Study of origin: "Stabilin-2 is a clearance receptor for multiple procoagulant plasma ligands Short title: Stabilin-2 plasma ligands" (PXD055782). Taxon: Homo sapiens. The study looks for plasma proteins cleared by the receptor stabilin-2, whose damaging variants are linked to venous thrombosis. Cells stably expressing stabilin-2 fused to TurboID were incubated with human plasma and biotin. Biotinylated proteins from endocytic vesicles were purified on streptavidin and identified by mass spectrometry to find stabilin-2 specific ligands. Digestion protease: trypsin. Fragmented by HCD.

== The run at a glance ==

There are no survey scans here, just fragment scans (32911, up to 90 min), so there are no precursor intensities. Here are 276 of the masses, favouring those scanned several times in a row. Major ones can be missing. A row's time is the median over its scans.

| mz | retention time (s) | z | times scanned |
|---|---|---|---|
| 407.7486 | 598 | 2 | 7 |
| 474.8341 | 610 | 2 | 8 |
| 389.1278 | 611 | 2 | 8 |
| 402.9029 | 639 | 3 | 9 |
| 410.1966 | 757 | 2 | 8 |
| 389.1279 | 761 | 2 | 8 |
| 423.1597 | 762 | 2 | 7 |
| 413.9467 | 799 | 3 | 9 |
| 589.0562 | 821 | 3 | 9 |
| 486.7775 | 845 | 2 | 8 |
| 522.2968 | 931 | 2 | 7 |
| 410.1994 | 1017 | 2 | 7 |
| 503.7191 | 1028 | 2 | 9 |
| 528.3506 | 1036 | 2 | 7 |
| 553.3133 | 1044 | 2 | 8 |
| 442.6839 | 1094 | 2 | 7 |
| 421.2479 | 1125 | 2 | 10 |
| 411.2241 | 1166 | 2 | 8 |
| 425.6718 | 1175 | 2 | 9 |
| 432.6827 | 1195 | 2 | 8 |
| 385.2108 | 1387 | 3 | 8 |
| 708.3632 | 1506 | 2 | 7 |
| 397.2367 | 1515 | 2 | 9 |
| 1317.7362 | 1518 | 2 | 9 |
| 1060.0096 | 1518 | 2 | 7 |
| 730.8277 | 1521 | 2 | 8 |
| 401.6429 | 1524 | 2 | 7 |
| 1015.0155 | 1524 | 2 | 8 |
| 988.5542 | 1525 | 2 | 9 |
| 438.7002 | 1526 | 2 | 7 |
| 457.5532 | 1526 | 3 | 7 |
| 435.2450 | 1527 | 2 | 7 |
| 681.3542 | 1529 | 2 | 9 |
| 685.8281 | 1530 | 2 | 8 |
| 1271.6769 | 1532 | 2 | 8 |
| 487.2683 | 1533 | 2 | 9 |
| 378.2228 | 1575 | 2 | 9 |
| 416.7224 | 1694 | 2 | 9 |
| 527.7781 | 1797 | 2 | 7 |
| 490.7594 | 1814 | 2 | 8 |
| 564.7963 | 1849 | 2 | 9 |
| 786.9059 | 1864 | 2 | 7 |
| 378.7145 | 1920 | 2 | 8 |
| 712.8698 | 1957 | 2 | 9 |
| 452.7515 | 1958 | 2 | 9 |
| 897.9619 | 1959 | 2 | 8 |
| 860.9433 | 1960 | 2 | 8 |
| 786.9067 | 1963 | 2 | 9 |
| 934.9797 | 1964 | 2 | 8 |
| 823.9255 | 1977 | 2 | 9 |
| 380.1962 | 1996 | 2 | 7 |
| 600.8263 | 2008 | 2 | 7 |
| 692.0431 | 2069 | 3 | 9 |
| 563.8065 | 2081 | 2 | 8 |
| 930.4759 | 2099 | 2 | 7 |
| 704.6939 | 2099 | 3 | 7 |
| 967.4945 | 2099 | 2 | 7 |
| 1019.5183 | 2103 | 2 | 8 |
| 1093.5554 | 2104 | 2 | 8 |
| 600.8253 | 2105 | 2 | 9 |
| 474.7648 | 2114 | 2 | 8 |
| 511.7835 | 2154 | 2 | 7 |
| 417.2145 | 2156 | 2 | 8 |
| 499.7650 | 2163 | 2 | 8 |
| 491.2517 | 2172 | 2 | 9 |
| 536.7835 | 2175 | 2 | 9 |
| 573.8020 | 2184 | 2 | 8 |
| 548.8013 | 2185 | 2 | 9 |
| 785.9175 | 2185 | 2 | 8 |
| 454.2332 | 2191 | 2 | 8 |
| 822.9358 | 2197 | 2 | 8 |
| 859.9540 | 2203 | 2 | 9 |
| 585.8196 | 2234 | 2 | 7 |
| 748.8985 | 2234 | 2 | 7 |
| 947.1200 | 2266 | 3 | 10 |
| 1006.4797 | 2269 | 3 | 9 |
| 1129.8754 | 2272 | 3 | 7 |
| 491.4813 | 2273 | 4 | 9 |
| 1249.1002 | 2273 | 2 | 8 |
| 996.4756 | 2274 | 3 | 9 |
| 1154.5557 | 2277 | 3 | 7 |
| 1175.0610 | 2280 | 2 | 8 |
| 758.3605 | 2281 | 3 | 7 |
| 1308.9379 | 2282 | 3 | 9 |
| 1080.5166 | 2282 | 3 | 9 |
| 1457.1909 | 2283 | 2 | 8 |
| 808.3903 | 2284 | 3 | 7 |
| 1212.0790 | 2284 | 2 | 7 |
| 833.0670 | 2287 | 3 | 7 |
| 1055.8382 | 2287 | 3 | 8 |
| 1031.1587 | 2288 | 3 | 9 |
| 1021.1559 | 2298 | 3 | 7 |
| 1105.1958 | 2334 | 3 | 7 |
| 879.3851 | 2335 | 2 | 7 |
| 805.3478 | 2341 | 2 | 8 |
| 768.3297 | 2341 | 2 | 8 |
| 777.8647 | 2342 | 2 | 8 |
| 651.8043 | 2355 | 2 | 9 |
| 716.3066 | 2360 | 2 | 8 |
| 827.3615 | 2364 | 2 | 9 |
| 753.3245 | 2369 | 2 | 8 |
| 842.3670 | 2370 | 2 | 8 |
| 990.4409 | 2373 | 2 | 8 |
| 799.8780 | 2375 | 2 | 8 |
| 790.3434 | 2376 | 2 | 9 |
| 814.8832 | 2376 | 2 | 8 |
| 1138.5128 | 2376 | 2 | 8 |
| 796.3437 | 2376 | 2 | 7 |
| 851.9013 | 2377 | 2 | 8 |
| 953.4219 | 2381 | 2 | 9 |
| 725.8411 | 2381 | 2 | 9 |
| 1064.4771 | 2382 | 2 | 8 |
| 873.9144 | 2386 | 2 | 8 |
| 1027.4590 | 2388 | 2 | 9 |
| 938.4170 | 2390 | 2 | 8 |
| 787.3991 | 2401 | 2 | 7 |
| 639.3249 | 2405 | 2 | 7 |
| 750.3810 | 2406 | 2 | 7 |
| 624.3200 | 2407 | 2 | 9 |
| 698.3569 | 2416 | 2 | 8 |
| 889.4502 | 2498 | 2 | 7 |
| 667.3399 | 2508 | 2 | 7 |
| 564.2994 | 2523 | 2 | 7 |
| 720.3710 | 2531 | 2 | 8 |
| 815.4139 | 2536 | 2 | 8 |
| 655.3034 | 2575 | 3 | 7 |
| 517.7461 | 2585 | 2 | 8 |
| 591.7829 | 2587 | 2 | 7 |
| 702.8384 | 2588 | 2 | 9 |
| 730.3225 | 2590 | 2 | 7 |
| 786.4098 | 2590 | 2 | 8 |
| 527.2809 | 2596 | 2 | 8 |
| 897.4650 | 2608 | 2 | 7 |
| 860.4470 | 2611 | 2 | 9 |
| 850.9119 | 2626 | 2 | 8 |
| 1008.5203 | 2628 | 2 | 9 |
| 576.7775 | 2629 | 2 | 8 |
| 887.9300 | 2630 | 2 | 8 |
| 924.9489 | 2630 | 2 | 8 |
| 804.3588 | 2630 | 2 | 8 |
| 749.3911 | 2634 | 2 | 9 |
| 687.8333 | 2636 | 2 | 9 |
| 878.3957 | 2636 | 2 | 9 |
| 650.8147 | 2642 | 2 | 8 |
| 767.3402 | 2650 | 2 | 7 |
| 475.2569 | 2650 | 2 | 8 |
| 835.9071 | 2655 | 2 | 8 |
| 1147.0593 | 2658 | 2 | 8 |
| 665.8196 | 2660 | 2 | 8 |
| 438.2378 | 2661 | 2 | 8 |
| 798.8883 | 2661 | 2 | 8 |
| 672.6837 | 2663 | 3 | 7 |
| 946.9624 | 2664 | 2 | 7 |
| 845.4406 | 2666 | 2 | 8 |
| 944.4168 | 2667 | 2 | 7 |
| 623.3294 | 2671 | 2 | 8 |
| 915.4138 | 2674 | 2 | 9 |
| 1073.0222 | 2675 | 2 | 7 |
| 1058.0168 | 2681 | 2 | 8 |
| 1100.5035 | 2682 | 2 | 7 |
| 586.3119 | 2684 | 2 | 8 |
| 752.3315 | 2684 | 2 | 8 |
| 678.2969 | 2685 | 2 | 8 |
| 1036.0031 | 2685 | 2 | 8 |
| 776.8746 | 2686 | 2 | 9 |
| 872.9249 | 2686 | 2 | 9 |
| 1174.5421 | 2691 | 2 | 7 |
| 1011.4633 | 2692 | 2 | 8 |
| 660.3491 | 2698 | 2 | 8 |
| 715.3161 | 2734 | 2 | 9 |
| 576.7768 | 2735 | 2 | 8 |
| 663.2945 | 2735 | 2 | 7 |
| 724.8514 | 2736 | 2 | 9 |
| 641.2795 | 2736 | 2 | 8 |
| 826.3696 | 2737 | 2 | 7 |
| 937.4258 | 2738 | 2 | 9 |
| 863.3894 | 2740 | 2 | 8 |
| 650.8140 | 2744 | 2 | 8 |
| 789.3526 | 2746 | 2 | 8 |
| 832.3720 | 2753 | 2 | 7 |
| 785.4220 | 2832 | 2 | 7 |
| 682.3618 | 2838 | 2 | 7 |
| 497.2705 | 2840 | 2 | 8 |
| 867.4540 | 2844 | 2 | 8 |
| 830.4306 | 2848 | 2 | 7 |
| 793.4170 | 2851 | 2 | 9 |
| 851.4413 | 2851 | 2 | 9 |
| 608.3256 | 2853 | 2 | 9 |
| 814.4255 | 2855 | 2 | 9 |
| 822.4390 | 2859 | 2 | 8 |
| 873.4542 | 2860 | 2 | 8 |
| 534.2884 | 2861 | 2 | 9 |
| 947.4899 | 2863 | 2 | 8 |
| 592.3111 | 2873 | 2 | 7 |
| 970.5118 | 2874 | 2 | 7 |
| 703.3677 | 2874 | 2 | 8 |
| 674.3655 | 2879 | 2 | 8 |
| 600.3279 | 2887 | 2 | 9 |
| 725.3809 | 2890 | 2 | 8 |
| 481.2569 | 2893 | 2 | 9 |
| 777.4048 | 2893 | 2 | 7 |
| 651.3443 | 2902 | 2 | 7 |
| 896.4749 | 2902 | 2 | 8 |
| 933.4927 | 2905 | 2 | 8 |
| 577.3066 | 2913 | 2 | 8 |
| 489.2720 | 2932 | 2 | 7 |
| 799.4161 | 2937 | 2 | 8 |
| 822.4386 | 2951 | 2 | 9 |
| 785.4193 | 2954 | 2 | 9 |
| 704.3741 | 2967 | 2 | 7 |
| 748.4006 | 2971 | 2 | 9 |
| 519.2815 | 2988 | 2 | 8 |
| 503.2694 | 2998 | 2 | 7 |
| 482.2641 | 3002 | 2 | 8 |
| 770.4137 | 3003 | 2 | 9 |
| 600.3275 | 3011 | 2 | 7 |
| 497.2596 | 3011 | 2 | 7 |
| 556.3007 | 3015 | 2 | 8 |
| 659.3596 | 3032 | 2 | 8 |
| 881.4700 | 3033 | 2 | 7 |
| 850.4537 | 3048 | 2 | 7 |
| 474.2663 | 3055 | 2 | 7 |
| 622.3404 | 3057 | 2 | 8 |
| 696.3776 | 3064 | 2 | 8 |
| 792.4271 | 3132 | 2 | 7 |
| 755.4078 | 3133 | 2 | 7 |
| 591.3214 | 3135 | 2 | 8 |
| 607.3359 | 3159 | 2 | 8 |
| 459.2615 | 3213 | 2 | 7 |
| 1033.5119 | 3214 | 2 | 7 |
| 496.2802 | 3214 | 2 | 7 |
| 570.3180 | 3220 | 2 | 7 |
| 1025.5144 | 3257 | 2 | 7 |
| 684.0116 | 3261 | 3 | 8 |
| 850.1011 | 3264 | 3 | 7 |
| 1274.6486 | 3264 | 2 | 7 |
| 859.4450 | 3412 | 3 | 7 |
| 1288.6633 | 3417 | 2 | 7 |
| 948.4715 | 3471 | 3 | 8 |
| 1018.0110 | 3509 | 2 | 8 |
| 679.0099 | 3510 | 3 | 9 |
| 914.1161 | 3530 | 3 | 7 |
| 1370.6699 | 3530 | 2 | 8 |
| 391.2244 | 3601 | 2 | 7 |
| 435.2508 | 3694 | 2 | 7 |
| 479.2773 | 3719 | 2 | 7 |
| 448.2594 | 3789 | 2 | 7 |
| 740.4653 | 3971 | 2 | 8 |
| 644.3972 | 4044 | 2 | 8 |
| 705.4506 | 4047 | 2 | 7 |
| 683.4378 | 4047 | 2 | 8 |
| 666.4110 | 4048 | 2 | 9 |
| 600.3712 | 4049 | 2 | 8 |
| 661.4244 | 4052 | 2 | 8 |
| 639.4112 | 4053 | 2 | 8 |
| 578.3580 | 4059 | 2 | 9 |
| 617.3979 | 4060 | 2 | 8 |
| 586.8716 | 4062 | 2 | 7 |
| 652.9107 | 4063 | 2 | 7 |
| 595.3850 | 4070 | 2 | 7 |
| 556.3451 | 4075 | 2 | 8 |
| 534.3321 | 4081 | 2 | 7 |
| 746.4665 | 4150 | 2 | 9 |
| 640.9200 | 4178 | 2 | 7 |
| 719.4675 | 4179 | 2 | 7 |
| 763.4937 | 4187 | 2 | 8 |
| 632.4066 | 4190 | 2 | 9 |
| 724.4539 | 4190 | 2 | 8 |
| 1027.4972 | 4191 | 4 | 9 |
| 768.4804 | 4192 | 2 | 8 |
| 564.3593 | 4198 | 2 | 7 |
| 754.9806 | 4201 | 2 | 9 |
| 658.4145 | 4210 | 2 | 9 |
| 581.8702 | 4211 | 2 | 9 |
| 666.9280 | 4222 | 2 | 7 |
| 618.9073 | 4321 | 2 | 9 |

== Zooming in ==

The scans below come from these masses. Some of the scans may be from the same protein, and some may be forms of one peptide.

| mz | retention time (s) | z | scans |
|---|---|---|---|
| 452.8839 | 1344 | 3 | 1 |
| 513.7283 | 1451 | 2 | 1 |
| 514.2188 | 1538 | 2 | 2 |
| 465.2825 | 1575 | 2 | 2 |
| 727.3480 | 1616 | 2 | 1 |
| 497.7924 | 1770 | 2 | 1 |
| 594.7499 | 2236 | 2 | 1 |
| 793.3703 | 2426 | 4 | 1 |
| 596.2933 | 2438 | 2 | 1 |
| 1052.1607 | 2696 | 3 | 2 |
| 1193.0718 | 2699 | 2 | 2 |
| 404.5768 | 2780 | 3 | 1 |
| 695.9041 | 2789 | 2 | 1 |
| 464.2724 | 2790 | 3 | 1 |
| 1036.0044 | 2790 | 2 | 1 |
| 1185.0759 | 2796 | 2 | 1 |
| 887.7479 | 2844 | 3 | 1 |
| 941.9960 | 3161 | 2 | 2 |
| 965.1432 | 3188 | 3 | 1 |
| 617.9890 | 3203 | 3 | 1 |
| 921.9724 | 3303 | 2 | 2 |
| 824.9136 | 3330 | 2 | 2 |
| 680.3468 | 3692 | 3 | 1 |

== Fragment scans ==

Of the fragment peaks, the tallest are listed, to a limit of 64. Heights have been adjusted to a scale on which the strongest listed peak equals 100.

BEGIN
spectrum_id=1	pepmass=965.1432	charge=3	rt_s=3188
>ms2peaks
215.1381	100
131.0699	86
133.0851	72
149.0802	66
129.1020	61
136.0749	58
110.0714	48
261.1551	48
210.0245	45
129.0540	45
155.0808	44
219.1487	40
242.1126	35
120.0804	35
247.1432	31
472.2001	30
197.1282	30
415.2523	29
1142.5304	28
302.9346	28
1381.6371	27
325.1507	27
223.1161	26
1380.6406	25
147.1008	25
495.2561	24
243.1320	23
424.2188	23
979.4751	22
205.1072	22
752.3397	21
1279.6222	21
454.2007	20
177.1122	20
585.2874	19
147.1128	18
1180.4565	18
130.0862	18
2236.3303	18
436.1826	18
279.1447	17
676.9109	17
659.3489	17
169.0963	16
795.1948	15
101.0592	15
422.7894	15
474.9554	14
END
Ions assigned: 147.1128: y(1) +K, 261.1551: y(2) +N, 424.2188: y(3) +Y, 495.2561: y(4) +A, 979.4751: y(8), 1142.5304: y(9) +Y, 1279.6222: y(10) +H, 1380.6406: y(11) +T, 243.1320: b(2) +EL, 585.2874: b(6), 129.1020: y(1)-H2O, 130.0862: y(1)-NH3, 215.1381: a(2), 242.1126: PGS internal, 472.2001: PGSTE internal, 110.0714: immonium H, 136.0749: immonium Y, 1381.6371: y(11) iso1
Match: ELPGSTELTGSTNLITHYNLEQAYNK
How sure: 90%
From: Mediator of RNA polymerase II transcription subunit 19 (MED19, A0JLT2)

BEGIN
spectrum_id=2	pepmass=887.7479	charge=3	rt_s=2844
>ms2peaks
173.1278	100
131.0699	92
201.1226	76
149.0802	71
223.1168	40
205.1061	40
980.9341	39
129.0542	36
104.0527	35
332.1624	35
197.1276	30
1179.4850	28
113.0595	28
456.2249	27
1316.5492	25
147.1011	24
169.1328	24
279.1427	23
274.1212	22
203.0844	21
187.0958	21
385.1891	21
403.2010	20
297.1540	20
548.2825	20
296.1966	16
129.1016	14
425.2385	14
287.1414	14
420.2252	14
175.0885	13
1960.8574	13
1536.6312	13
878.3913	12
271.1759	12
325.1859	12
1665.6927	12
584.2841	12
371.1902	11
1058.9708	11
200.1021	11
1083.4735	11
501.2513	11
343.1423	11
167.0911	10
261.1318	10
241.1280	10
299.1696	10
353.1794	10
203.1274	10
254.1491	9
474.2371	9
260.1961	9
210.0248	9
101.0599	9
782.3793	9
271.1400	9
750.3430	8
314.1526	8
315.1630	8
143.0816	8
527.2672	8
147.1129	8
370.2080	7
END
Ions assigned: 147.1129: y(1) +K, 260.1961: y(2) +L, 420.2252: y(3) +C[Carbamidomethyl], 548.2825: y(4) +Q, 750.3430: y(6) +SD, 878.3913: y(7) +Q, 1179.4850: y(10) +GED, 1316.5492: y(11) +H, 1536.6312: y(13) +GY, 1665.6927: y(14) +E, 1960.8574: y(17) +PVV, 980.9341: y(17)²⁺, 1058.9708: y(19)²⁺ +GV, 201.1226: b(2) +SI, 332.1624: b(3) +M, 403.2010: b(4) +A, 474.2371: b(5) +A, 129.1016: y(1)-H2O, 314.1526: b(3)-H2O, 385.1891: b(4)-H2O, 456.2249: b(5)-H2O, 527.2672: b(6)-H2O, 584.2841: b(7)-H2O, 173.1278: a(2), 143.0816: AA internal, 169.1328: VP-CO internal, 175.0885: MA-CO internal, 197.1276: VP internal, 200.1021: AAG internal, 203.0844: MA internal, 254.1491: GVP internal, 271.1400: AAAG internal, 274.1212: C[Carbamidomethyl]L internal, 296.1966: VPV internal, 299.1696: AAGV internal, 325.1859: AGVP internal, 425.2385: PVVE internal, 104.0527: immonium M
Match: SIMAAAGVPVVEGYHGEDQSDQC[Carbamidomethyl]LK
How sure: 99%
From: Methylcrotonoyl-CoA carboxylase subunit alpha, mitochondrial (MCCC1, Q96RQ3)

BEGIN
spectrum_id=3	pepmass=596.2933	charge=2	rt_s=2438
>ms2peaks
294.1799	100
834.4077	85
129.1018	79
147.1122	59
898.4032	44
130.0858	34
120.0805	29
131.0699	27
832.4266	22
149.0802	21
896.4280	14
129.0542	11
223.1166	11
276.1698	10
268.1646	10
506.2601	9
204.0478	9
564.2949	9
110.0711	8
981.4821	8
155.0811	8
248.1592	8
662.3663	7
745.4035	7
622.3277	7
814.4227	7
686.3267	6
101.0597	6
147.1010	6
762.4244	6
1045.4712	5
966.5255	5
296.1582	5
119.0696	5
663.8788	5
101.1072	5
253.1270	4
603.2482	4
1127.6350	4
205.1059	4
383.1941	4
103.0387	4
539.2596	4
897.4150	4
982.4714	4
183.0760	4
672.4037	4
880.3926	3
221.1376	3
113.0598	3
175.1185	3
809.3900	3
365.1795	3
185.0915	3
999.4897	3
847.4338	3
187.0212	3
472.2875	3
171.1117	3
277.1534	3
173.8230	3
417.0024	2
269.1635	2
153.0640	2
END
Ions assigned: 147.1122: y(1) +K, 294.1799: y(2) +F, 506.2601: y(4) +PD, 662.3663: y(5) +R, 809.3900: y(6) +M[Oxidation], 896.4280: y(7) +S, 183.0760: b(2) +[Gln->pyro-Glu]-QA, 296.1582: b(3) +I, 383.1941: b(4) +S, 686.3267: b(6) +M[Oxidation]R, 898.4032: b(8) +PD, 1045.4712: b(9) +F, 129.1018: y(1)-H2O, 130.0858: y(1)-NH3, 276.1698: y(2)-H2O, 277.1534: y(2)-NH3, 832.4266: y(7)-CH4SO, 365.1795: b(4)-H2O, 622.3277: b(6)-CH4SO, 834.4077: b(8)-CH4SO, 880.3926: b(8)-H2O, 981.4821: b(9)-CH4SO, 155.0811: a(2), 268.1646: a(3), 564.2949: p-CH4SO²⁺, 101.1072: immonium K, 120.0805: immonium F
Match: [Gln->pyro-Glu]-QAISM[Oxidation]RPDFK
How sure: 99%
From: Protein O-mannosyl-transferase TMTC3 (TMTC3, Q6ZXV5)

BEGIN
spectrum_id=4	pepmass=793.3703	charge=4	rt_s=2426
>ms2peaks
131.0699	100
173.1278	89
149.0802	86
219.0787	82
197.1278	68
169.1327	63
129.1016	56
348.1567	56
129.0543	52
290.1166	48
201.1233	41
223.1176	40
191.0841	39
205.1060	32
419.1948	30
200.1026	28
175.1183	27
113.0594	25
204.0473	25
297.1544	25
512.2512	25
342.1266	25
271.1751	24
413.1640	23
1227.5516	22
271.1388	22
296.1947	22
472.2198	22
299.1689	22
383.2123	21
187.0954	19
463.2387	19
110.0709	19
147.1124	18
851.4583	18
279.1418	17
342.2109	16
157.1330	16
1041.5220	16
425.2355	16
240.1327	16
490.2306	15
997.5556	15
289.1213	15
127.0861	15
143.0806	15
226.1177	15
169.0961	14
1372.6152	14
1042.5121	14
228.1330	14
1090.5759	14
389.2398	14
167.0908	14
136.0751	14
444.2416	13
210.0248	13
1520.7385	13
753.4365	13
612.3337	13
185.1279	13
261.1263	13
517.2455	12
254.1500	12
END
Ions assigned: 175.1183: y(1) +R, 383.2123: y(3) +HA, 512.2512: y(4) +E, 753.4365: y(6) +LK, 1041.5220: y(8) +QC[Carbamidomethyl], 1227.5516: y(21)²⁺, 201.1233: b(2) +SI, 348.1567: b(3) +M[Oxidation], 419.1948: b(4) +A, 490.2306: b(5) +A, 472.2198: b(5)-H2O, 173.1278: a(2), 200.1026: AAG internal, 228.1330: AGV internal, 254.1500: GVP internal, 271.1388: AAAG internal, 290.1166: M[Oxidation]AA internal, 296.1947: VPV internal, 299.1689: AAGV internal, 425.2355: PVVE internal, 110.0709: immonium H, 136.0751: immonium Y
Match: SIM[Oxidation]AAAGVPVVEGYHGEDQSDQC[Carbamidomethyl]LKEHAR
How sure: 90%
From: Methylcrotonoyl-CoA carboxylase subunit alpha, mitochondrial (MCCC1, Q96RQ3)

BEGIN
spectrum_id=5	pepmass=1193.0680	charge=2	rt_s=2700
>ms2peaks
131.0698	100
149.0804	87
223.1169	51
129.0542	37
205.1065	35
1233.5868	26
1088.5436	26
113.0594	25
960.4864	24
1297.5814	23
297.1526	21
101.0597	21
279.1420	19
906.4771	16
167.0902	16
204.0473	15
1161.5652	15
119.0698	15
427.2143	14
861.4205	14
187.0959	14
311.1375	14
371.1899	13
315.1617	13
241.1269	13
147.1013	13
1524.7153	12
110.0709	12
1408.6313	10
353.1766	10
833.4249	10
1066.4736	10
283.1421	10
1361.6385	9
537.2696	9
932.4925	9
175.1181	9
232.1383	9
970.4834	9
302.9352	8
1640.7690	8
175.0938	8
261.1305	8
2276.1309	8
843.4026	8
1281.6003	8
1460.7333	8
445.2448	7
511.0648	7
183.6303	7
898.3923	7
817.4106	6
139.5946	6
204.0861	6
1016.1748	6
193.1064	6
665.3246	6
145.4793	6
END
Ions assigned: 175.1181: y(1) +R, 232.1383: y(2) +G, 445.2448: y(4) +NV, 970.4834: y(9), 1297.5814: y(12) +PDD, 1524.7153: y(14) +VQ, 311.1375: b(2) +YF, 861.4205: b(7), 960.4864: b(8) +V, 1088.5436: b(9) +Q, 1233.5868: y(12)-CH4SO, 1361.6385: y(13)-CH4SO, 1408.6313: y(13)-NH3, 843.4026: b(7)-H2O, 283.1421: a(2), 833.4249: a(7), 932.4925: a(8), 110.0709: immonium H
Match: YFLQATHVQPDDIGAHM[Oxidation]NVGR
How sure: 90%
From: Protein O-mannosyl-transferase TMTC3 (TMTC3, Q6ZXV5)

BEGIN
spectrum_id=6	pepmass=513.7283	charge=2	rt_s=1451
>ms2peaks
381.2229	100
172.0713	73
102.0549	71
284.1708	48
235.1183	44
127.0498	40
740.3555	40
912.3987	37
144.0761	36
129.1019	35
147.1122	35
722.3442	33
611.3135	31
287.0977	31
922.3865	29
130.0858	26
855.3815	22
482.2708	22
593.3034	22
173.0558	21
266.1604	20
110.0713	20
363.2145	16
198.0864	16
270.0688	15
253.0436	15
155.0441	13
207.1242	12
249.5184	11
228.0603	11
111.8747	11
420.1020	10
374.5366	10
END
Ions assigned: 147.1122: y(1) +K, 284.1708: y(2) +H, 381.2229: y(3) +P, 482.2708: y(4) +T, 611.3135: y(5) +E, 740.3555: y(6) +E, 855.3815: y(7) +D, 912.3987: y(8) +G, 172.0713: b(2) +NG, 287.0977: b(3) +D, 129.1019: y(1)-H2O, 130.0858: y(1)-NH3, 266.1604: y(2)-H2O, 363.2145: y(3)-H2O, 593.3034: y(5)-H2O, 722.3442: y(6)-H2O, 155.0441: b(2)-NH3, 270.0688: b(3)-NH3, 144.0761: a(2), 173.0558: GD internal, 207.1242: PH-CO internal, 235.1183: PH internal, 102.0549: immonium E, 110.0713: immonium H
Match: NGDEETPHK
How sure: 99%
From: Protein O-mannosyl-transferase TMTC3 (TMTC3, Q6ZXV5)

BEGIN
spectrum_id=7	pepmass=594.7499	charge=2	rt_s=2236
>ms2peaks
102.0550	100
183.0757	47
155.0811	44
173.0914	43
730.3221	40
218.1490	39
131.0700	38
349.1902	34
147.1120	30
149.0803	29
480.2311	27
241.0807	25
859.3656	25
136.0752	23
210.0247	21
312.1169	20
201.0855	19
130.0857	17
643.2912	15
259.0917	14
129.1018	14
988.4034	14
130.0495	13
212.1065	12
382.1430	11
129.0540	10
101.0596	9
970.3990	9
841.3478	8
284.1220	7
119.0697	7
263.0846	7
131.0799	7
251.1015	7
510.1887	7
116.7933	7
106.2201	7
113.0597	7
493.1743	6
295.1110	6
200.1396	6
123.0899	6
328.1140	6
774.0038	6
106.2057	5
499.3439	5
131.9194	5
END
Ions assigned: 147.1120: y(1) +K, 218.1490: y(2) +A, 349.1902: y(3) +M, 480.2311: y(4) +M, 643.2912: y(5) +Y, 730.3221: y(6) +S, 859.3656: y(7) +E, 988.4034: y(8) +E, 201.0855: b(2) +EA, 129.1018: y(1)-H2O, 130.0857: y(1)-NH3, 200.1396: y(2)-H2O, 841.3478: y(7)-H2O, 970.3990: y(8)-H2O, 183.0757: b(2)-H2O, 312.1169: b(3)-H2O, 102.0550: a(1), 173.0914: a(2), 241.0807: EE-H2O internal, 251.1015: SY internal, 259.0917: EE internal, 263.0846: MM internal, 295.1110: YM internal, 382.1430: SYM internal, 136.0752: immonium Y
Match: EAEESYMMAK
How sure: 99%
From: Protein O-mannosyl-transferase TMTC3 (TMTC3, Q6ZXV5)

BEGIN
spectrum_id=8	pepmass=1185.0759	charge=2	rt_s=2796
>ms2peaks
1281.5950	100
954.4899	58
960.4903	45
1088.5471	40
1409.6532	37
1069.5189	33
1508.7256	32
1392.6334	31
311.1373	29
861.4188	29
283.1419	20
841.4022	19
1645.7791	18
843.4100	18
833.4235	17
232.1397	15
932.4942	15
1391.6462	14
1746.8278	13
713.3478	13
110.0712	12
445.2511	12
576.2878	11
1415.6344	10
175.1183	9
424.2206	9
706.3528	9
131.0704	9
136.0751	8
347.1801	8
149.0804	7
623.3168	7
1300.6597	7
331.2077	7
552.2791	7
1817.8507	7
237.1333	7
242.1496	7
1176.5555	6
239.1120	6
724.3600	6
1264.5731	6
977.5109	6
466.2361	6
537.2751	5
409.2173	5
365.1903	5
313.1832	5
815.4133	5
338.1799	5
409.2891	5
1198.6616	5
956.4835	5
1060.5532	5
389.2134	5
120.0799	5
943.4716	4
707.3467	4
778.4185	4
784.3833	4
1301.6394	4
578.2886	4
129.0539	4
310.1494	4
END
Against scan 5, the neutral mass is about 15.98 Da lighter. Shared peaks include scan 5's b(2), b(7), b(8), b(9), y(1), y(2) and y(4). Moved by the same mass: that scan's y(9) to 954.4899, y(12) to 1281.5950, y(14) to 1508.7256.
Ions assigned: 175.1183: y(1) +R, 232.1397: y(2) +G, 331.2077: y(3) +V, 445.2511: y(4) +N, 576.2878: y(5) +M, 713.3478: y(6) +H, 784.3833: y(7) +A, 841.4022: y(8) +G, 954.4899: y(9) +I, 1069.5189: y(10) +D, 1281.5950: y(12) +PD, 1409.6532: y(13) +Q, 1508.7256: y(14) +V, 1645.7791: y(15) +H, 1746.8278: y(16) +T, 1817.8507: y(17) +A, 311.1373: b(2) +YF, 424.2206: b(3) +L, 552.2791: b(4) +Q, 623.3168: b(5) +A, 724.3600: b(6) +T, 861.4188: b(7) +H, 960.4903: b(8) +V, 1088.5471: b(9) +Q, 1264.5731: y(12)-NH3, 1391.6462: y(13)-H2O, 1392.6334: y(13)-NH3, 706.3528: b(6)-H2O, 843.4100: b(7)-H2O, 943.4716: b(8)-NH3, 283.1419: a(2), 833.4235: a(7), 932.4942: a(8), 1060.5532: a(9), 1176.5555: p-NH3²⁺, 237.1333: HV internal, 239.1120: TH internal, 242.1496: LQ internal, 310.1494: ATH internal, 313.1832: LQA internal, 338.1799: THV internal, 365.1903: HVQ internal, 389.2134: FLQ internal, 409.2173: ATHV internal, 466.2361: THVQ internal, 110.0712: immonium H, 120.0799: immonium F, 136.0751: immonium Y
Match: YFLQATHVQPDDIGAHMNVGR
How sure: 99%
From: Protein O-mannosyl-transferase TMTC3 (TMTC3, Q6ZXV5)

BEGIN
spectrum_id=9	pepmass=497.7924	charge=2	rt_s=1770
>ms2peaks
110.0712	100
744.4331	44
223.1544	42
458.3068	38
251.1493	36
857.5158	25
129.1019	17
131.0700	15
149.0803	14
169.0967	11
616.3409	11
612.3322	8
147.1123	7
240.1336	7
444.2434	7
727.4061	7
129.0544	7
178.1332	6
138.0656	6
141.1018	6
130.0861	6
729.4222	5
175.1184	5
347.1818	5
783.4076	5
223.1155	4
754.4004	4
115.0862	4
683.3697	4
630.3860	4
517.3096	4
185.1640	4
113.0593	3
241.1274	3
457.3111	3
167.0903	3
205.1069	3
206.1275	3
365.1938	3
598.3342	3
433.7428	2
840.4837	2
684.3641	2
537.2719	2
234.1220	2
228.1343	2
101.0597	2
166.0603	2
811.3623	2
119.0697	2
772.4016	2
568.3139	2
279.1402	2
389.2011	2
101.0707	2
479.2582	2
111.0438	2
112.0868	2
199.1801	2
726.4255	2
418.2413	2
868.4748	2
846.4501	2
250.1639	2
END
Ions assigned: 147.1123: y(1) +K, 418.2413: y(3) +RD, 517.3096: y(4) +V, 630.3860: y(5) +I, 744.4331: y(6) +N, 857.5158: y(7) +L, 251.1493: b(2) +HL, 365.1938: b(3) +N, 129.1019: y(1)-H2O, 130.0861: y(1)-NH3, 726.4255: y(6)-H2O, 727.4061: y(6)-NH3, 840.4837: y(7)-NH3, 347.1818: b(3)-H2O, 223.1544: a(2), 228.1343: LN internal, 110.0712: immonium H, 112.0868: immonium R-NH3
Match: HLNIVRDK
How sure: 99%
From: Protein O-mannosyl-transferase TMTC3 (TMTC3, Q6ZXV5)

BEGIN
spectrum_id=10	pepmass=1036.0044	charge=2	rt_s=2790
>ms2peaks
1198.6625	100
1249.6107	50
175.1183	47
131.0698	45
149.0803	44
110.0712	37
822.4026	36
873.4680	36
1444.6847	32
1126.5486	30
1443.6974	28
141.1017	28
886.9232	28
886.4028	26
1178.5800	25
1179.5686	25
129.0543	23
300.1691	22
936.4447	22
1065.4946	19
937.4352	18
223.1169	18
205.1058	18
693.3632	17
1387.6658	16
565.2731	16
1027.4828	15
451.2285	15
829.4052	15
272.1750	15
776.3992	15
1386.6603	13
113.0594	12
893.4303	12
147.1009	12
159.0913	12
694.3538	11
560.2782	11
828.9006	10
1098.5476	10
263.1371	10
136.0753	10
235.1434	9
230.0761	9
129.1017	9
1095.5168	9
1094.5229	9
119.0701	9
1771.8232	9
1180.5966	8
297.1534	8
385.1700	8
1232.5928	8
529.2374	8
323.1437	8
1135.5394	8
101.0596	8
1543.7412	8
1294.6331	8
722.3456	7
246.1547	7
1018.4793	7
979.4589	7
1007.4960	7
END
Ions assigned: 175.1183: y(1) +R, 451.2285: y(3) +FE, 565.2731: y(4) +N, 693.3632: y(5) +K, 936.4447: y(7) +NE, 1065.4946: y(8) +E, 1178.5800: y(9) +L, 1386.6603: y(11) +HA, 1443.6974: y(12) +G, 722.3456: y(12)²⁺, 828.9006: y(14)²⁺ +NV, 1771.8232: y(15) +N[Deamidated], 979.4589: y(16)²⁺ +W, 300.1691: b(2) +LW, 529.2374: b(4) +N[Deamidated]N, 822.4026: b(7) +VGH, 893.4303: b(8) +A, 1135.5394: b(10) +LE, 1249.6107: b(11) +N, 1232.5928: b(11)-NH3, 272.1750: a(2), 1027.4828: p-NH3²⁺, 110.0712: immonium H, 159.0913: immonium W, 829.4052: y(14)²⁺ iso1, 1387.6658: y(11) iso1
Match: LWN[Deamidated]NVGHALENEKNFER
How sure: 80%
Not ruled out: LWNN[Deamidated]VGHALENEKNFER (prob. 15%)
Positional isomers that this scan does not fully resolve.
From: Protein O-mannosyl-transferase TMTC3 (TMTC3, Q6ZXV5)

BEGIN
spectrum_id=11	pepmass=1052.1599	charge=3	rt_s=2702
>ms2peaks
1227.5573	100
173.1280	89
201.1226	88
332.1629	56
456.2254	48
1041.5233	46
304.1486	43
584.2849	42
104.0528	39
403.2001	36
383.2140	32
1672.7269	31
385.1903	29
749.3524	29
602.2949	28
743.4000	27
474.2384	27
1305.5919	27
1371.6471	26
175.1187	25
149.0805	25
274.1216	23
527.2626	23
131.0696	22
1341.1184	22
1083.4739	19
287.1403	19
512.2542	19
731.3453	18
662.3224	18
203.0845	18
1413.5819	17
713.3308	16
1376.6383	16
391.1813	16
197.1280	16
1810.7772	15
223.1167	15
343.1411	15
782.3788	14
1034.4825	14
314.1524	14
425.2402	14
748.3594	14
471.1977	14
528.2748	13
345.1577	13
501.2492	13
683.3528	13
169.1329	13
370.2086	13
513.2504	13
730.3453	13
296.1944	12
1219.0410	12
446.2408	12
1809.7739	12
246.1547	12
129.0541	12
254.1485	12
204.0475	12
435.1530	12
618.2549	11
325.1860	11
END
Against scan 4, this peptide measures about 15.99 Da lighter. The peaks in common include scan 4's b(2), y(1), y(3), y(4), y(8) and y(21)²⁺. Moved by the same mass: that scan's b(3) to 332.1629, b(4) to 403.2001, b(5) to 474.2384.
Ions assigned: 175.1187: y(1) +R, 246.1547: y(2) +A, 383.2140: y(3) +H, 512.2542: y(4) +E, 1041.5233: y(8), 1371.6471: y(11) +QSD, 1672.7269: y(14) +GED, 1809.7739: y(15) +H, 1227.5573: y(21)²⁺, 1305.5919: y(23)²⁺ +GV, 1341.1184: y(24)²⁺ +A, 1376.6383: y(25)²⁺ +A, 201.1226: b(2) +SI, 332.1629: b(3) +M, 403.2001: b(4) +A, 474.2384: b(5) +A, 602.2949: b(7) +AG, 1219.0410: y(21)-NH3²⁺, 314.1524: b(3)-H2O, 385.1903: b(4)-H2O, 456.2254: b(5)-H2O, 527.2626: b(6)-H2O, 584.2849: b(7)-H2O, 683.3528: b(8)-H2O, 173.1280: a(2), 446.2408: a(5), 169.1329: VP-CO internal, 197.1280: VP internal, 203.0845: MA internal, 254.1485: GVP internal, 274.1216: C[Carbamidomethyl]L internal, 296.1944: VPV internal, 325.1860: AGVP internal, 345.1577: MAAA internal, 425.2402: PVVE internal, 104.0528: immonium M, 1810.7772: y(15) iso1
Match: SIMAAAGVPVVEGYHGEDQSDQC[Carbamidomethyl]LKEHAR
How sure: 99%
From: Methylcrotonoyl-CoA carboxylase subunit alpha, mitochondrial (MCCC1, Q96RQ3)

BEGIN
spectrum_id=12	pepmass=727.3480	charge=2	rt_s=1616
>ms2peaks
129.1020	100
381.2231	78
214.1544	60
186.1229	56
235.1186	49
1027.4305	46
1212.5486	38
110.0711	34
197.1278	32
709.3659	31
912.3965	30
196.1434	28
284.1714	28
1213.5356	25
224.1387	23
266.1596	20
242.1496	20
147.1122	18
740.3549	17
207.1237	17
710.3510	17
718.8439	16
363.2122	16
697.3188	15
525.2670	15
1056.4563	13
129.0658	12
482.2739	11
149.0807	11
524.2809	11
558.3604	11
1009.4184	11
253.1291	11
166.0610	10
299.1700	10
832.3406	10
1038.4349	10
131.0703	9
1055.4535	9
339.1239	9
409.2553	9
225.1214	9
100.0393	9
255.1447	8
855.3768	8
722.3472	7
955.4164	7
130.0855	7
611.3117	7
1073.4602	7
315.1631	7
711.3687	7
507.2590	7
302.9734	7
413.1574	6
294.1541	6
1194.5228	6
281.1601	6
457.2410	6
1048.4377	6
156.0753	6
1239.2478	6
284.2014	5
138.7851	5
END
Against scan 6, this peptide measures about 427.24 Da heavier. The peaks in common include scan 6's y(1), y(2), y(3), y(4), y(5), y(6), y(7) and y(8).
Ions assigned: 147.1122: y(1) +K, 284.1714: y(2) +H, 381.2231: y(3) +P, 482.2739: y(4) +T, 611.3117: y(5) +E, 740.3549: y(6) +E, 855.3768: y(7) +D, 912.3965: y(8) +G, 1027.4305: y(9) +N[Deamidated], 1212.5486: y(11) +GK, 242.1496: b(2) +QL, 299.1700: b(3) +G, 1073.4602: b(10), 129.1020: y(1)-H2O, 130.0855: y(1)-NH3, 266.1596: y(2)-H2O, 363.2122: y(3)-H2O, 722.3472: y(6)-H2O, 1009.4184: y(9)-H2O, 1194.5228: y(11)-H2O, 224.1387: b(2)-H2O, 225.1214: b(2)-NH3, 281.1601: b(3)-H2O, 409.2553: b(4)-H2O, 524.2809: b(5)-H2O, 525.2670: b(5)-NH3, 697.3188: b(7)-NH3, 1055.4535: b(10)-H2O, 1056.4563: b(10)-NH3, 214.1544: a(2), 718.8439: p-NH3²⁺, 186.1229: GK internal, 207.1237: PH-CO internal, 235.1186: PH internal, 110.0711: immonium H
Match: QLGKN[Deamidated]GDEETPHK
How sure: 99%
From: Protein O-mannosyl-transferase TMTC3 (TMTC3, Q6ZXV5)

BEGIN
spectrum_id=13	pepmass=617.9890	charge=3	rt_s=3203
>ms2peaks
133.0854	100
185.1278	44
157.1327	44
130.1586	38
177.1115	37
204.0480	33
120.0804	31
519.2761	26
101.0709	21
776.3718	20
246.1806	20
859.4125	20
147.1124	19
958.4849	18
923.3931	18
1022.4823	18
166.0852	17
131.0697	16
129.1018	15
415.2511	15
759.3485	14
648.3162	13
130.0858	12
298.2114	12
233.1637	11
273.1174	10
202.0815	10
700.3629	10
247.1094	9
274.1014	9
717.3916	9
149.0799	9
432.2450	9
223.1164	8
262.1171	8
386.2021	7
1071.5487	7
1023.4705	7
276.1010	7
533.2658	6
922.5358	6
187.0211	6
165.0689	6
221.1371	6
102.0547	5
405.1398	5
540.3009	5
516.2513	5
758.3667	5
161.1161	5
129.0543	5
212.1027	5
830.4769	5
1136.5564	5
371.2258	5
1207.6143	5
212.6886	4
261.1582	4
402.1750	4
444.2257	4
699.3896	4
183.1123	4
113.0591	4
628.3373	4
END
Ions assigned: 147.1124: y(1) +K, 246.1806: y(2) +V, 432.2450: y(4) +GE, 519.2761: y(5) +S, 648.3162: y(6) +E, 776.3718: y(7) +Q, 1022.4823: y(9) +VM[Oxidation], 185.1278: b(2) +LA, 298.2114: b(3) +L, 717.3916: b(7), 830.4769: b(8) +I, 129.1018: y(1)-H2O, 130.0858: y(1)-NH3, 758.3667: y(7)-H2O, 759.3485: y(7)-NH3, 859.4125: y(8)-CH4SO, 958.4849: y(9)-CH4SO, 628.3373: b(6)-H2O, 700.3629: b(7)-NH3, 157.1327: a(2), 273.1174: NSA internal, 274.1014: ESG internal, 371.2258: SAIV internal, 386.2021: NSAI internal, 405.1398: M[Oxidation]QE internal, 101.0709: immonium Q, 102.0547: immonium E, 120.0804: immonium F
Match: LALFNSAIVM[Oxidation]QESGEVK
How sure: 99%
From: Protein O-mannosyl-transferase TMTC3 (TMTC3, Q6ZXV5)

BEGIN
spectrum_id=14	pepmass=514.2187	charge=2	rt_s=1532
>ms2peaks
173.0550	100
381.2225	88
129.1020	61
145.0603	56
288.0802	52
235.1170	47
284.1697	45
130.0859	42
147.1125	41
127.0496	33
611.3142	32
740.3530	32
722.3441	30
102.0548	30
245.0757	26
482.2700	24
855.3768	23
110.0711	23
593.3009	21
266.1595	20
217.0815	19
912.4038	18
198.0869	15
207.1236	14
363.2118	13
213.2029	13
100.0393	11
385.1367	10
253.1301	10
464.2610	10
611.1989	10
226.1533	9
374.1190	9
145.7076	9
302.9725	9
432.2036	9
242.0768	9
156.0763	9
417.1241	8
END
Relative to scan 6, this peptide measures about 0.98 Da heavier. Recurring here: scan 6's y(1), y(2), y(3), y(4), y(5), y(6), y(7) and y(8). Moved by the same mass: that scan's b(2) to 173.0550, b(3) to 288.0802.
Ions assigned: 147.1125: y(1) +K, 284.1697: y(2) +H, 381.2225: y(3) +P, 482.2700: y(4) +T, 611.3142: y(5) +E, 740.3530: y(6) +E, 855.3768: y(7) +D, 912.4038: y(8) +G, 173.0550: b(2) +N[Deamidated]G, 288.0802: b(3) +D, 417.1241: b(4) +E, 129.1020: y(1)-H2O, 130.0859: y(1)-NH3, 266.1595: y(2)-H2O, 363.2118: y(3)-H2O, 464.2610: y(4)-H2O, 593.3009: y(5)-H2O, 722.3441: y(6)-H2O, 145.0603: a(2), 207.1236: PH-CO internal, 217.0815: DE-CO internal, 235.1170: PH internal, 245.0757: DE internal, 374.1190: DEE internal, 102.0548: immonium E, 110.0711: immonium H
Match: N[Deamidated]GDEETPHK
How sure: 99%
From: Protein O-mannosyl-transferase TMTC3 (TMTC3, Q6ZXV5)

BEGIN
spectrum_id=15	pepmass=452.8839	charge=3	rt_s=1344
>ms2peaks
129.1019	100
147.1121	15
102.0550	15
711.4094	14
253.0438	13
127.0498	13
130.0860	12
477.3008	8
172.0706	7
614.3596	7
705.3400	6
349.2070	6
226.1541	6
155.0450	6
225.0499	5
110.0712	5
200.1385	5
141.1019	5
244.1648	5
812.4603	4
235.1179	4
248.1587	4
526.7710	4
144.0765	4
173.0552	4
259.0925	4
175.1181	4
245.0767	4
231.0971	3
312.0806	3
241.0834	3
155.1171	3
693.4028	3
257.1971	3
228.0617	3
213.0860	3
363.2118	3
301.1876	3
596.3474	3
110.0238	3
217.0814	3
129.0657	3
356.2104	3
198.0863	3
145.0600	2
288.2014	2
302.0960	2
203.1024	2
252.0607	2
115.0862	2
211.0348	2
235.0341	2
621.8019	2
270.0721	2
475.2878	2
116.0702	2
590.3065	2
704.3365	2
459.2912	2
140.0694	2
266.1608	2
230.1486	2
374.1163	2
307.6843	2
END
Against scan 6, this peptide measures about 330.19 Da heavier. Recurring here: that scan's b(2) and y(1). Shifted by that mass: that scan's y(2) to 614.3596 (y(5) here), y(3) to 711.4094 (y(6) here), y(4) to 812.4603 (y(7) here).
Ions assigned: 147.1121: y(1) +K, 248.1587: y(2) +T, 349.2070: y(3) +T, 477.3008: y(4) +K, 614.3596: y(5) +H, 307.6843: y(5)²⁺, 711.4094: y(6) +P, 356.2104: y(6)²⁺, 812.4603: y(7) +T, 621.8019: y(11)²⁺, 172.0706: b(2) +NG, 129.1019: y(1)-H2O, 130.0860: y(1)-NH3, 230.1486: y(2)-H2O, 116.0702: y(2)-NH3²⁺, 459.2912: y(4)-H2O, 596.3474: y(5)-H2O, 693.4028: y(6)-H2O, 526.7710: y(9)-H2O²⁺, 155.0450: b(2)-NH3, 270.0721: b(3)-NH3, 144.0765: a(2), 302.0960: GDE internal, 363.2118: PHK internal, 374.1163: DEE internal, 102.0550: immonium E, 110.0712: immonium H
Match: NGDEETPHKTTK
How sure: 99%
From: Protein O-mannosyl-transferase TMTC3 (TMTC3, Q6ZXV5)

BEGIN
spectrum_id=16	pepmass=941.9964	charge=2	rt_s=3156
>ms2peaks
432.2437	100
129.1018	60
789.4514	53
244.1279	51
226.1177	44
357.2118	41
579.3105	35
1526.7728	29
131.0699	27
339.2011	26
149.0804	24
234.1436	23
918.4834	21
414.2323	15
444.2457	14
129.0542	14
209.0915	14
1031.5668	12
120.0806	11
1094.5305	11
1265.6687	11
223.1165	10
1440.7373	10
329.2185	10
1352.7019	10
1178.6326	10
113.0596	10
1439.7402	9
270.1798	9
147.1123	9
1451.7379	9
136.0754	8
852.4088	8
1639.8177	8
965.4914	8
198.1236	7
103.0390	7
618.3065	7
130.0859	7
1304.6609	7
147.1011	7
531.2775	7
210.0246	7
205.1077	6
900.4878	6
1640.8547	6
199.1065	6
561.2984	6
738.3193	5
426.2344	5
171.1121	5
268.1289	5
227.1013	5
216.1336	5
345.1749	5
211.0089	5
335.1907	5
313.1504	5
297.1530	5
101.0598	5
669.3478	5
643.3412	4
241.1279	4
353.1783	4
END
Ions assigned: 147.1123: y(1) +K, 234.1436: y(2) +S, 335.1907: y(3) +T, 432.2437: y(4) +P, 579.3105: y(5) +F, 789.4514: y(7) +PI, 918.4834: y(8) +E, 1031.5668: y(9) +I, 1178.6326: y(10) +F, 1265.6687: y(11) +S, 1352.7019: y(12) +S, 1439.7402: y(13) +S, 1526.7728: y(14) +S, 244.1279: b(2) +DK, 357.2118: b(3) +I, 444.2457: b(4) +S, 531.2775: b(5) +S, 618.3065: b(6) +S, 852.4088: b(8) +SF, 965.4914: b(9) +I, 1094.5305: b(10) +E, 1304.6609: b(12) +PI, 1451.7379: b(13) +F, 129.1018: y(1)-H2O, 130.0859: y(1)-NH3, 414.2323: y(4)-H2O, 561.2984: y(5)-H2O, 900.4878: y(8)-H2O, 226.1177: b(2)-H2O, 227.1013: b(2)-NH3, 339.2011: b(3)-H2O, 426.2344: b(4)-H2O, 216.1336: a(2), 329.2185: a(3), 171.1121: PT-CO internal, 199.1065: PT internal, 643.3412: PIFPTS internal, 120.0806: immonium F, 1440.7373: y(13) iso1
Match: DKISSSSFIEPIFPTSK
How sure: 99%
From: Protein O-mannosyl-transferase TMTC3 (TMTC3, Q6ZXV5)

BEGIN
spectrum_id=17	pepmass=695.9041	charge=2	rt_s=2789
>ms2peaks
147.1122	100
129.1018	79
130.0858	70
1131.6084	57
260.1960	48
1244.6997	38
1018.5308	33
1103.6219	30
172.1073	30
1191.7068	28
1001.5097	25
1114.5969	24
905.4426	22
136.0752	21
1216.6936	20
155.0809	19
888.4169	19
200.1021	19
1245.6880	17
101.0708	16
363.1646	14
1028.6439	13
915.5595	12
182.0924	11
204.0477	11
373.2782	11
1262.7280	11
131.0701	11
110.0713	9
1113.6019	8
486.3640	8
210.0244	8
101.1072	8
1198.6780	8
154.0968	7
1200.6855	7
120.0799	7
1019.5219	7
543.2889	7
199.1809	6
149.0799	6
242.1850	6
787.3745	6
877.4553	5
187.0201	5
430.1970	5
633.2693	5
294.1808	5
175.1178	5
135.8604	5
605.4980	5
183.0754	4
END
Ions assigned: 147.1122: y(1) +K, 260.1960: y(2) +L, 373.2782: y(3) +L, 486.3640: y(4) +L, 915.5595: y(8), 1028.6439: y(9) +I, 1191.7068: y(10) +Y, 200.1021: b(2) +QA, 363.1646: b(3) +Y, 905.4426: b(8), 1018.5308: b(9) +L, 1131.6084: b(10) +L, 1244.6997: b(11) +L, 129.1018: y(1)-H2O, 130.0858: y(1)-NH3, 242.1850: y(2)-H2O, 182.0924: b(2)-H2O, 183.0754: b(2)-NH3, 888.4169: b(8)-NH3, 1001.5097: b(9)-NH3, 1113.6019: b(10)-H2O, 101.0708: a(1), 172.1073: a(2), 877.4553: a(8), 1103.6219: a(10), 1216.6936: a(11), 101.1072: immonium K, 136.0752: immonium Y
Match: QAYISRGELLLK
How sure: 99%
From: Protein O-mannosyl-transferase TMTC3 (TMTC3, Q6ZXV5)

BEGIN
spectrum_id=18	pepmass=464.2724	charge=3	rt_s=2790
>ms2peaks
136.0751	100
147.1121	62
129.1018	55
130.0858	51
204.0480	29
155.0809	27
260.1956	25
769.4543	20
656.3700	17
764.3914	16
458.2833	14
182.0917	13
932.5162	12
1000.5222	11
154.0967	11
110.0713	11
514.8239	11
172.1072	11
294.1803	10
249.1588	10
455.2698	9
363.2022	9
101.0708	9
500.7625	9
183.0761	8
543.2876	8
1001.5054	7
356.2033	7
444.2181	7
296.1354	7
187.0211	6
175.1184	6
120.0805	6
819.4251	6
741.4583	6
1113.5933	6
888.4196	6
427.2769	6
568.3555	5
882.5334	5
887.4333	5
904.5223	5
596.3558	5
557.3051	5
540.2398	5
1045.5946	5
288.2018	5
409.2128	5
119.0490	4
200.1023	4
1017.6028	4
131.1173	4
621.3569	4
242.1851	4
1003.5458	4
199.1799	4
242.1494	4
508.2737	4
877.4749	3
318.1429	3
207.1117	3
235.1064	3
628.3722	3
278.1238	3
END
The same neutral mass as scan 17, in a different charge state and at about the same time. The peaks in common include scan 17's b(2), y(1) and y(2).
Ions assigned: 147.1121: y(1) +K, 260.1956: y(2) +L, 458.2833: y(8)²⁺, 514.8239: y(9)²⁺ +I, 596.3558: y(10)²⁺ +Y, 200.1023: b(2) +QA, 129.1018: y(1)-H2O, 130.0858: y(1)-NH3, 242.1851: y(2)-H2O, 182.0917: b(2)-H2O, 183.0761: b(2)-NH3, 887.4333: b(8)-H2O, 888.4196: b(8)-NH3, 444.2181: b(8)-H2O²⁺, 1000.5222: b(9)-H2O, 1001.5054: b(9)-NH3, 500.7625: b(9)-H2O²⁺, 1113.5933: b(10)-H2O, 557.3051: b(10)-H2O²⁺, 101.0708: a(1), 172.1072: a(2), 207.1117: AY-CO internal, 235.1064: AY internal, 136.0751: immonium Y
Match: QAYISRGELLLK
How sure: 90%
From: Protein O-mannosyl-transferase TMTC3 (TMTC3, Q6ZXV5)

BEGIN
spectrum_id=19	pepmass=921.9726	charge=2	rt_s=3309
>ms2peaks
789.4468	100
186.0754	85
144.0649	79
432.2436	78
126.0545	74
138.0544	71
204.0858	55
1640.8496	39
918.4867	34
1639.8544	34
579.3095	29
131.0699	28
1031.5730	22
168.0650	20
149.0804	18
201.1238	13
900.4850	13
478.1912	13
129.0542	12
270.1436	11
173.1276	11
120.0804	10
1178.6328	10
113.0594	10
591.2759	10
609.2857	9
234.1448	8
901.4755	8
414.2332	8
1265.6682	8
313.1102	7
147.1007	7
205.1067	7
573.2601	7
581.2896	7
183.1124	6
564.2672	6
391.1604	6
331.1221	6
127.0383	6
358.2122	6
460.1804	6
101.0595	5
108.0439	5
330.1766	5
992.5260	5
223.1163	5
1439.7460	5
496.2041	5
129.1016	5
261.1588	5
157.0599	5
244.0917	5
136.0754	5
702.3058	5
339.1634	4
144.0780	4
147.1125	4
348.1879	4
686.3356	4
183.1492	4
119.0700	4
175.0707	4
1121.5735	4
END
Ions assigned: 147.1125: y(1) +K, 234.1448: y(2) +S, 432.2436: y(4) +PT, 579.3095: y(5) +F, 789.4468: y(7) +PI, 918.4867: y(8) +E, 1031.5730: y(9) +I, 1178.6328: y(10) +F, 1265.6682: y(11) +S, 1439.7460: y(13) +SS, 201.1238: b(2) +IS, 609.2857: b(6), 129.1016: y(1)-H2O, 414.2332: y(4)-H2O, 900.4850: y(8)-H2O, 901.4755: y(8)-NH3, 183.1124: b(2)-H2O, 270.1436: b(3)-H2O, 591.2759: b(6)-H2O, 173.1276: a(2), 581.2896: a(6), 138.0544: ox HexNAc fragment, 144.0649: ox HexNAc fragment, 168.0650: ox HexNAc-2H2O, 186.0754: ox HexNAc-H2O, 204.0858: ox HexNAc, 1639.8544: Y0, 157.0599: SS-H2O internal, 175.0707: SS internal, 261.1588: FI internal, 348.1879: SFI internal, 358.2122: PIF internal, 120.0804: immonium F, 1640.8496: Y0 iso1
Match: ISSSSFIEPIFPTSK with O-linked sugar of composition HexNAc1 (+203.079 Da) (unlocalised)
How sure: 90%
From: Protein O-mannosyl-transferase TMTC3 (TMTC3, Q6ZXV5)

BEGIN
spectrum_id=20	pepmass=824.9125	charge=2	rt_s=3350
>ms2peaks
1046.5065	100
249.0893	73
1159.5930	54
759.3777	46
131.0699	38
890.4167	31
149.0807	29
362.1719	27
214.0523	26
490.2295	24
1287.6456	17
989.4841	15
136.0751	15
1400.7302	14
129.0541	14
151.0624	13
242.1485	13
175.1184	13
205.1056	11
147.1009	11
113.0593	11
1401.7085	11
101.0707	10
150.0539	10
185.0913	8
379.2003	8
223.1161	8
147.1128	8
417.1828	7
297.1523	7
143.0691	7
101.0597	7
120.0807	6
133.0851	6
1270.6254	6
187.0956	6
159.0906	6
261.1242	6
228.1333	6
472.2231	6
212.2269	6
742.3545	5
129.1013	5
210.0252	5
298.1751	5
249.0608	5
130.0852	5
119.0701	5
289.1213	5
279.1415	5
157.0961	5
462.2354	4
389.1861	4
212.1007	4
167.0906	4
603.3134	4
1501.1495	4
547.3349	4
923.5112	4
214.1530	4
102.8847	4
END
Ions assigned: 175.1184: y(1) +R, 759.3777: y(6), 890.4167: y(7) +M, 989.4841: y(8) +V, 1046.5065: y(9) +G, 1159.5930: y(10) +I, 1287.6456: y(11) +Q, 1400.7302: y(12) +L, 249.0893: b(2) +TM[Oxidation], 362.1719: b(3) +L, 490.2295: b(4) +Q, 603.3134: b(5) +I, 742.3545: y(6)-NH3, 1270.6254: y(11)-NH3, 185.0913: b(2)-CH4SO, 298.1751: b(3)-CH4SO, 472.2231: b(4)-H2O, 462.2354: a(4), 129.1013: GV-CO internal, 157.0961: GV internal, 214.1530: LQ-CO internal, 228.1333: LN internal, 242.1485: LQ internal, 261.1242: M[Oxidation]L internal, 389.1861: M[Oxidation]LQ internal, 101.0707: immonium Q
Match: TM[Oxidation]LQIGVMPMLNER
How sure: 99%
From: Phospholipid transfer protein (PLTP, P55058)

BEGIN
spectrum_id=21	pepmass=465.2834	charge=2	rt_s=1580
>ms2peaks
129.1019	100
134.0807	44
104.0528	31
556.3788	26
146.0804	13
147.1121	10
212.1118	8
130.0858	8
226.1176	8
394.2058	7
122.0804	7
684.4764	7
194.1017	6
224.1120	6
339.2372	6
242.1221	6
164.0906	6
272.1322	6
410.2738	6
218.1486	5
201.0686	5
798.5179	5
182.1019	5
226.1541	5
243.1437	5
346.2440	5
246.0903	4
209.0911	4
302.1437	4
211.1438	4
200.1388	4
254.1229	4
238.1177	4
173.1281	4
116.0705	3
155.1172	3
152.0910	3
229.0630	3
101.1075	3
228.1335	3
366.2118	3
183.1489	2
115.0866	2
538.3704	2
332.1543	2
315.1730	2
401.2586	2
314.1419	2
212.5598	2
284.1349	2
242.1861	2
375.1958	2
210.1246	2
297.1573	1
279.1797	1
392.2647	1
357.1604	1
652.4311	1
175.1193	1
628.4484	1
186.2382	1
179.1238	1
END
Ions assigned: 147.1121: y(1) +K, 218.1486: y(2) +A, 346.2440: y(3) +K, 556.3788: y(5) +PL, 684.4764: y(6) +K, 798.5179: y(7) +N, 246.0903: b(2) +MN, 129.1019: y(1)-H2O, 130.0858: y(1)-NH3, 200.1388: y(2)-H2O, 229.0630: b(2)-NH3, 357.1604: b(3)-NH3, 339.2372: KPL internal, 410.2738: PLKA internal, 101.1075: immonium K, 104.0528: immonium M
Match: MNKPLKAK
How sure: 99%
From: Protein O-mannosyl-transferase TMTC3 (TMTC3, Q6ZXV5)

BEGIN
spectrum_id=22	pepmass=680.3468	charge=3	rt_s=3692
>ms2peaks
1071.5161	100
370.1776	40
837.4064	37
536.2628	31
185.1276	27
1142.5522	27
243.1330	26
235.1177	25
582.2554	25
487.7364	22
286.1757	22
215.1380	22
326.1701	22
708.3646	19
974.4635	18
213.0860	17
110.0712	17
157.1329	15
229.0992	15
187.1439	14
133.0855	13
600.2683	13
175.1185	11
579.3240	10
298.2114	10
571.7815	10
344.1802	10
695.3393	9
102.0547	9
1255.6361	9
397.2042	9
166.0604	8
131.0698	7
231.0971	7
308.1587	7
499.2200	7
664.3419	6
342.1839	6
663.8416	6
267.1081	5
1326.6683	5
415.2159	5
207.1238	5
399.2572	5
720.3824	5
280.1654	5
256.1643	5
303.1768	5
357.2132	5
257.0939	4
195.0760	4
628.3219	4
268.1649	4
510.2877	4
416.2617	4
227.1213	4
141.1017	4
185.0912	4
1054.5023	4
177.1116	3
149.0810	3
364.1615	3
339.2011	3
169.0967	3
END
Ions assigned: 175.1185: y(1) +R, 303.1768: y(2) +Q, 416.2617: y(3) +I, 579.3240: y(4) +Y, 708.3646: y(5) +E, 837.4064: y(6) +E, 974.4635: y(7) +H, 487.7364: y(7)²⁺, 1071.5161: y(8) +P, 536.2628: y(8)²⁺, 1142.5522: y(9) +A, 571.7815: y(9)²⁺, 1255.6361: y(10) +L, 628.3219: y(10)²⁺, 1326.6683: y(11) +A, 663.8416: y(11)²⁺, 720.3824: y(12)²⁺ +L, 257.0939: b(2) +C[Pyro-carbamidomethyl]L, 370.1776: b(3) +L, 499.2200: b(4) +E, 600.2683: b(5) +T, 582.2554: b(5)-H2O, 695.3393: b(6)-H2O, 229.0992: a(2), 342.1839: a(3), 141.1017: AP-CO internal, 157.1329: LA-CO internal, 169.0967: AP internal, 185.1276: LA internal, 187.1439: TL-CO internal, 207.1238: PH-CO internal, 213.0860: ET-H2O internal, 215.1380: TL internal, 231.0971: ET internal, 235.1177: PH internal, 243.1330: LE internal, 256.1643: ALA internal, 267.1081: HE internal, 268.1649: TLA-H2O internal, 286.1757: TLA internal, 298.2114: LAL internal, 326.1701: LET-H2O internal, 344.1802: LET internal, 364.1615: PHE internal, 399.2572: TLAL internal, 415.2159: ETLA internal, 102.0547: immonium E, 110.0712: immonium H, 664.3419: y(11)²⁺ iso1
Match: C[Pyro-carbamidomethyl]LLETLALAPHEEYIQR
How sure: 75%
Not ruled out: another sequence or form (prob. 25%)
From: Protein O-mannosyl-transferase TMTC3 (TMTC3, Q6ZXV5), if the peptide is right

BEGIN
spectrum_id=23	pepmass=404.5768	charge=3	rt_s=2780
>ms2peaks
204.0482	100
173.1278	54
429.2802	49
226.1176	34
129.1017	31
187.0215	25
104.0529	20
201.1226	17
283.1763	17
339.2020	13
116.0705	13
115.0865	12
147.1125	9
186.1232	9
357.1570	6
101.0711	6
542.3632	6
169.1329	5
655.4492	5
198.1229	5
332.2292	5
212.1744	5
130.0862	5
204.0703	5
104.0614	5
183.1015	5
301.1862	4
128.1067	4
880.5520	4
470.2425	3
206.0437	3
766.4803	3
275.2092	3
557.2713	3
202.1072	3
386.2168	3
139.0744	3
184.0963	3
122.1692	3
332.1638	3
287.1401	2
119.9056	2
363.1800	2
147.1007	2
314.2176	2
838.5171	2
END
Ions assigned: 147.1125: y(1) +K, 275.2092: y(2) +K, 332.2292: y(3) +G, 429.2802: y(4) +P, 542.3632: y(5) +I, 655.4492: y(6) +I, 880.5520: y(8) +PQ, 201.1226: b(2) +SL, 332.1638: b(3) +M, 557.2713: b(5) +PQ, 129.1017: y(1)-H2O, 130.0862: y(1)-NH3, 314.2176: y(3)-H2O, 766.4803: y(7)-NH3, 173.1278: a(2), 283.1763: PGK internal, 339.2020: PQI internal, 357.1570: MPQ internal, 470.2425: LMPQ internal, 101.0711: immonium Q, 104.0529: immonium M
Match: SLMPQIIPGKK
How sure: 99%
From: Protein O-mannosyl-transferase TMTC3 (TMTC3, Q6ZXV5)

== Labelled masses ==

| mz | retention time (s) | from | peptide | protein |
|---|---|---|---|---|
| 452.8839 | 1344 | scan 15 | NGDEETPHKTTK | TMTC3 |
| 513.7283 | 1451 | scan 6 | NGDEETPHK | TMTC3 |
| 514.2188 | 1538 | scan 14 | N[Deamidated]GDEETPHK | TMTC3 |
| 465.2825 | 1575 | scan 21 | MNKPLKAK | TMTC3 |
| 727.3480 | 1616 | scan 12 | QLGKN[Deamidated]GDEETPHK | TMTC3 |
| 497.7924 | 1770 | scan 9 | HLNIVRDK | TMTC3 |
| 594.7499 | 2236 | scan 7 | EAEESYMMAK | TMTC3 |
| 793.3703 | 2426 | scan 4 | SIM[Oxidation]AAAGVPVVEGYHGEDQSDQC[Carbamidomethyl]LKEHAR | MCCC1 |
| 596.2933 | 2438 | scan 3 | [Gln->pyro-Glu]-QAISM[Oxidation]RPDFK | TMTC3 |
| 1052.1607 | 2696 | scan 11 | SIMAAAGVPVVEGYHGEDQSDQC[Carbamidomethyl]LKEHAR | MCCC1 |
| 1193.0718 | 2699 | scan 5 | YFLQATHVQPDDIGAHM[Oxidation]NVGR | TMTC3 |
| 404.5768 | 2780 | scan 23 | SLMPQIIPGKK | TMTC3 |
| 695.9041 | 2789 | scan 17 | QAYISRGELLLK | TMTC3 |
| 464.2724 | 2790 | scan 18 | QAYISRGELLLK | TMTC3 |
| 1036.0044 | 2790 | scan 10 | LWN[Deamidated]NVGHALENEKNFER (site uncertain) | TMTC3 |
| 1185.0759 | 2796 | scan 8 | YFLQATHVQPDDIGAHMNVGR | TMTC3 |
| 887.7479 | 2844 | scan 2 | SIMAAAGVPVVEGYHGEDQSDQC[Carbamidomethyl]LK | MCCC1 |
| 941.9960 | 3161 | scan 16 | DKISSSSFIEPIFPTSK | TMTC3 |
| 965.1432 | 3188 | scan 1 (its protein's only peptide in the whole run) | ELPGSTELTGSTNLITHYNLEQAYNK | MED19 (rests on one peptide) |
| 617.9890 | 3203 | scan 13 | LALFNSAIVM[Oxidation]QESGEVK | TMTC3 |
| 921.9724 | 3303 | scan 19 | ISSSSFIEPIFPTSK with O-linked sugar of composition HexNAc1 (+203.079 Da) (unlocalised) | TMTC3 |
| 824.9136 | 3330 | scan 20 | TM[Oxidation]LQIGVMPMLNER | PLTP |
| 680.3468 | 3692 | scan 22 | C[Pyro-carbamidomethyl]LLETLALAPHEEYIQR (uncertain) | TMTC3, if the peptide is right |

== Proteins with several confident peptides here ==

- Scans 2, 4 and 11: 2 peptides of Methylcrotonoyl-CoA carboxylase subunit alpha, mitochondrial (MCCC1, Q96RQ3). These scans cover residues 168-196 of its 725 residues.
- Scans 3, 5, 6, 7, 8, 9, 10, 12, 13, 14, 15, 16, 17, 18, 19, 21 and 23: 14 peptides of Protein O-mannosyl-transferase TMTC3 (TMTC3, Q6ZXV5). These scans cover residues 448-464, 468-488, 498-518, 554-583, 633-649, 811-833 and 874-889 of its 915 residues. Scan 22 may belong here too.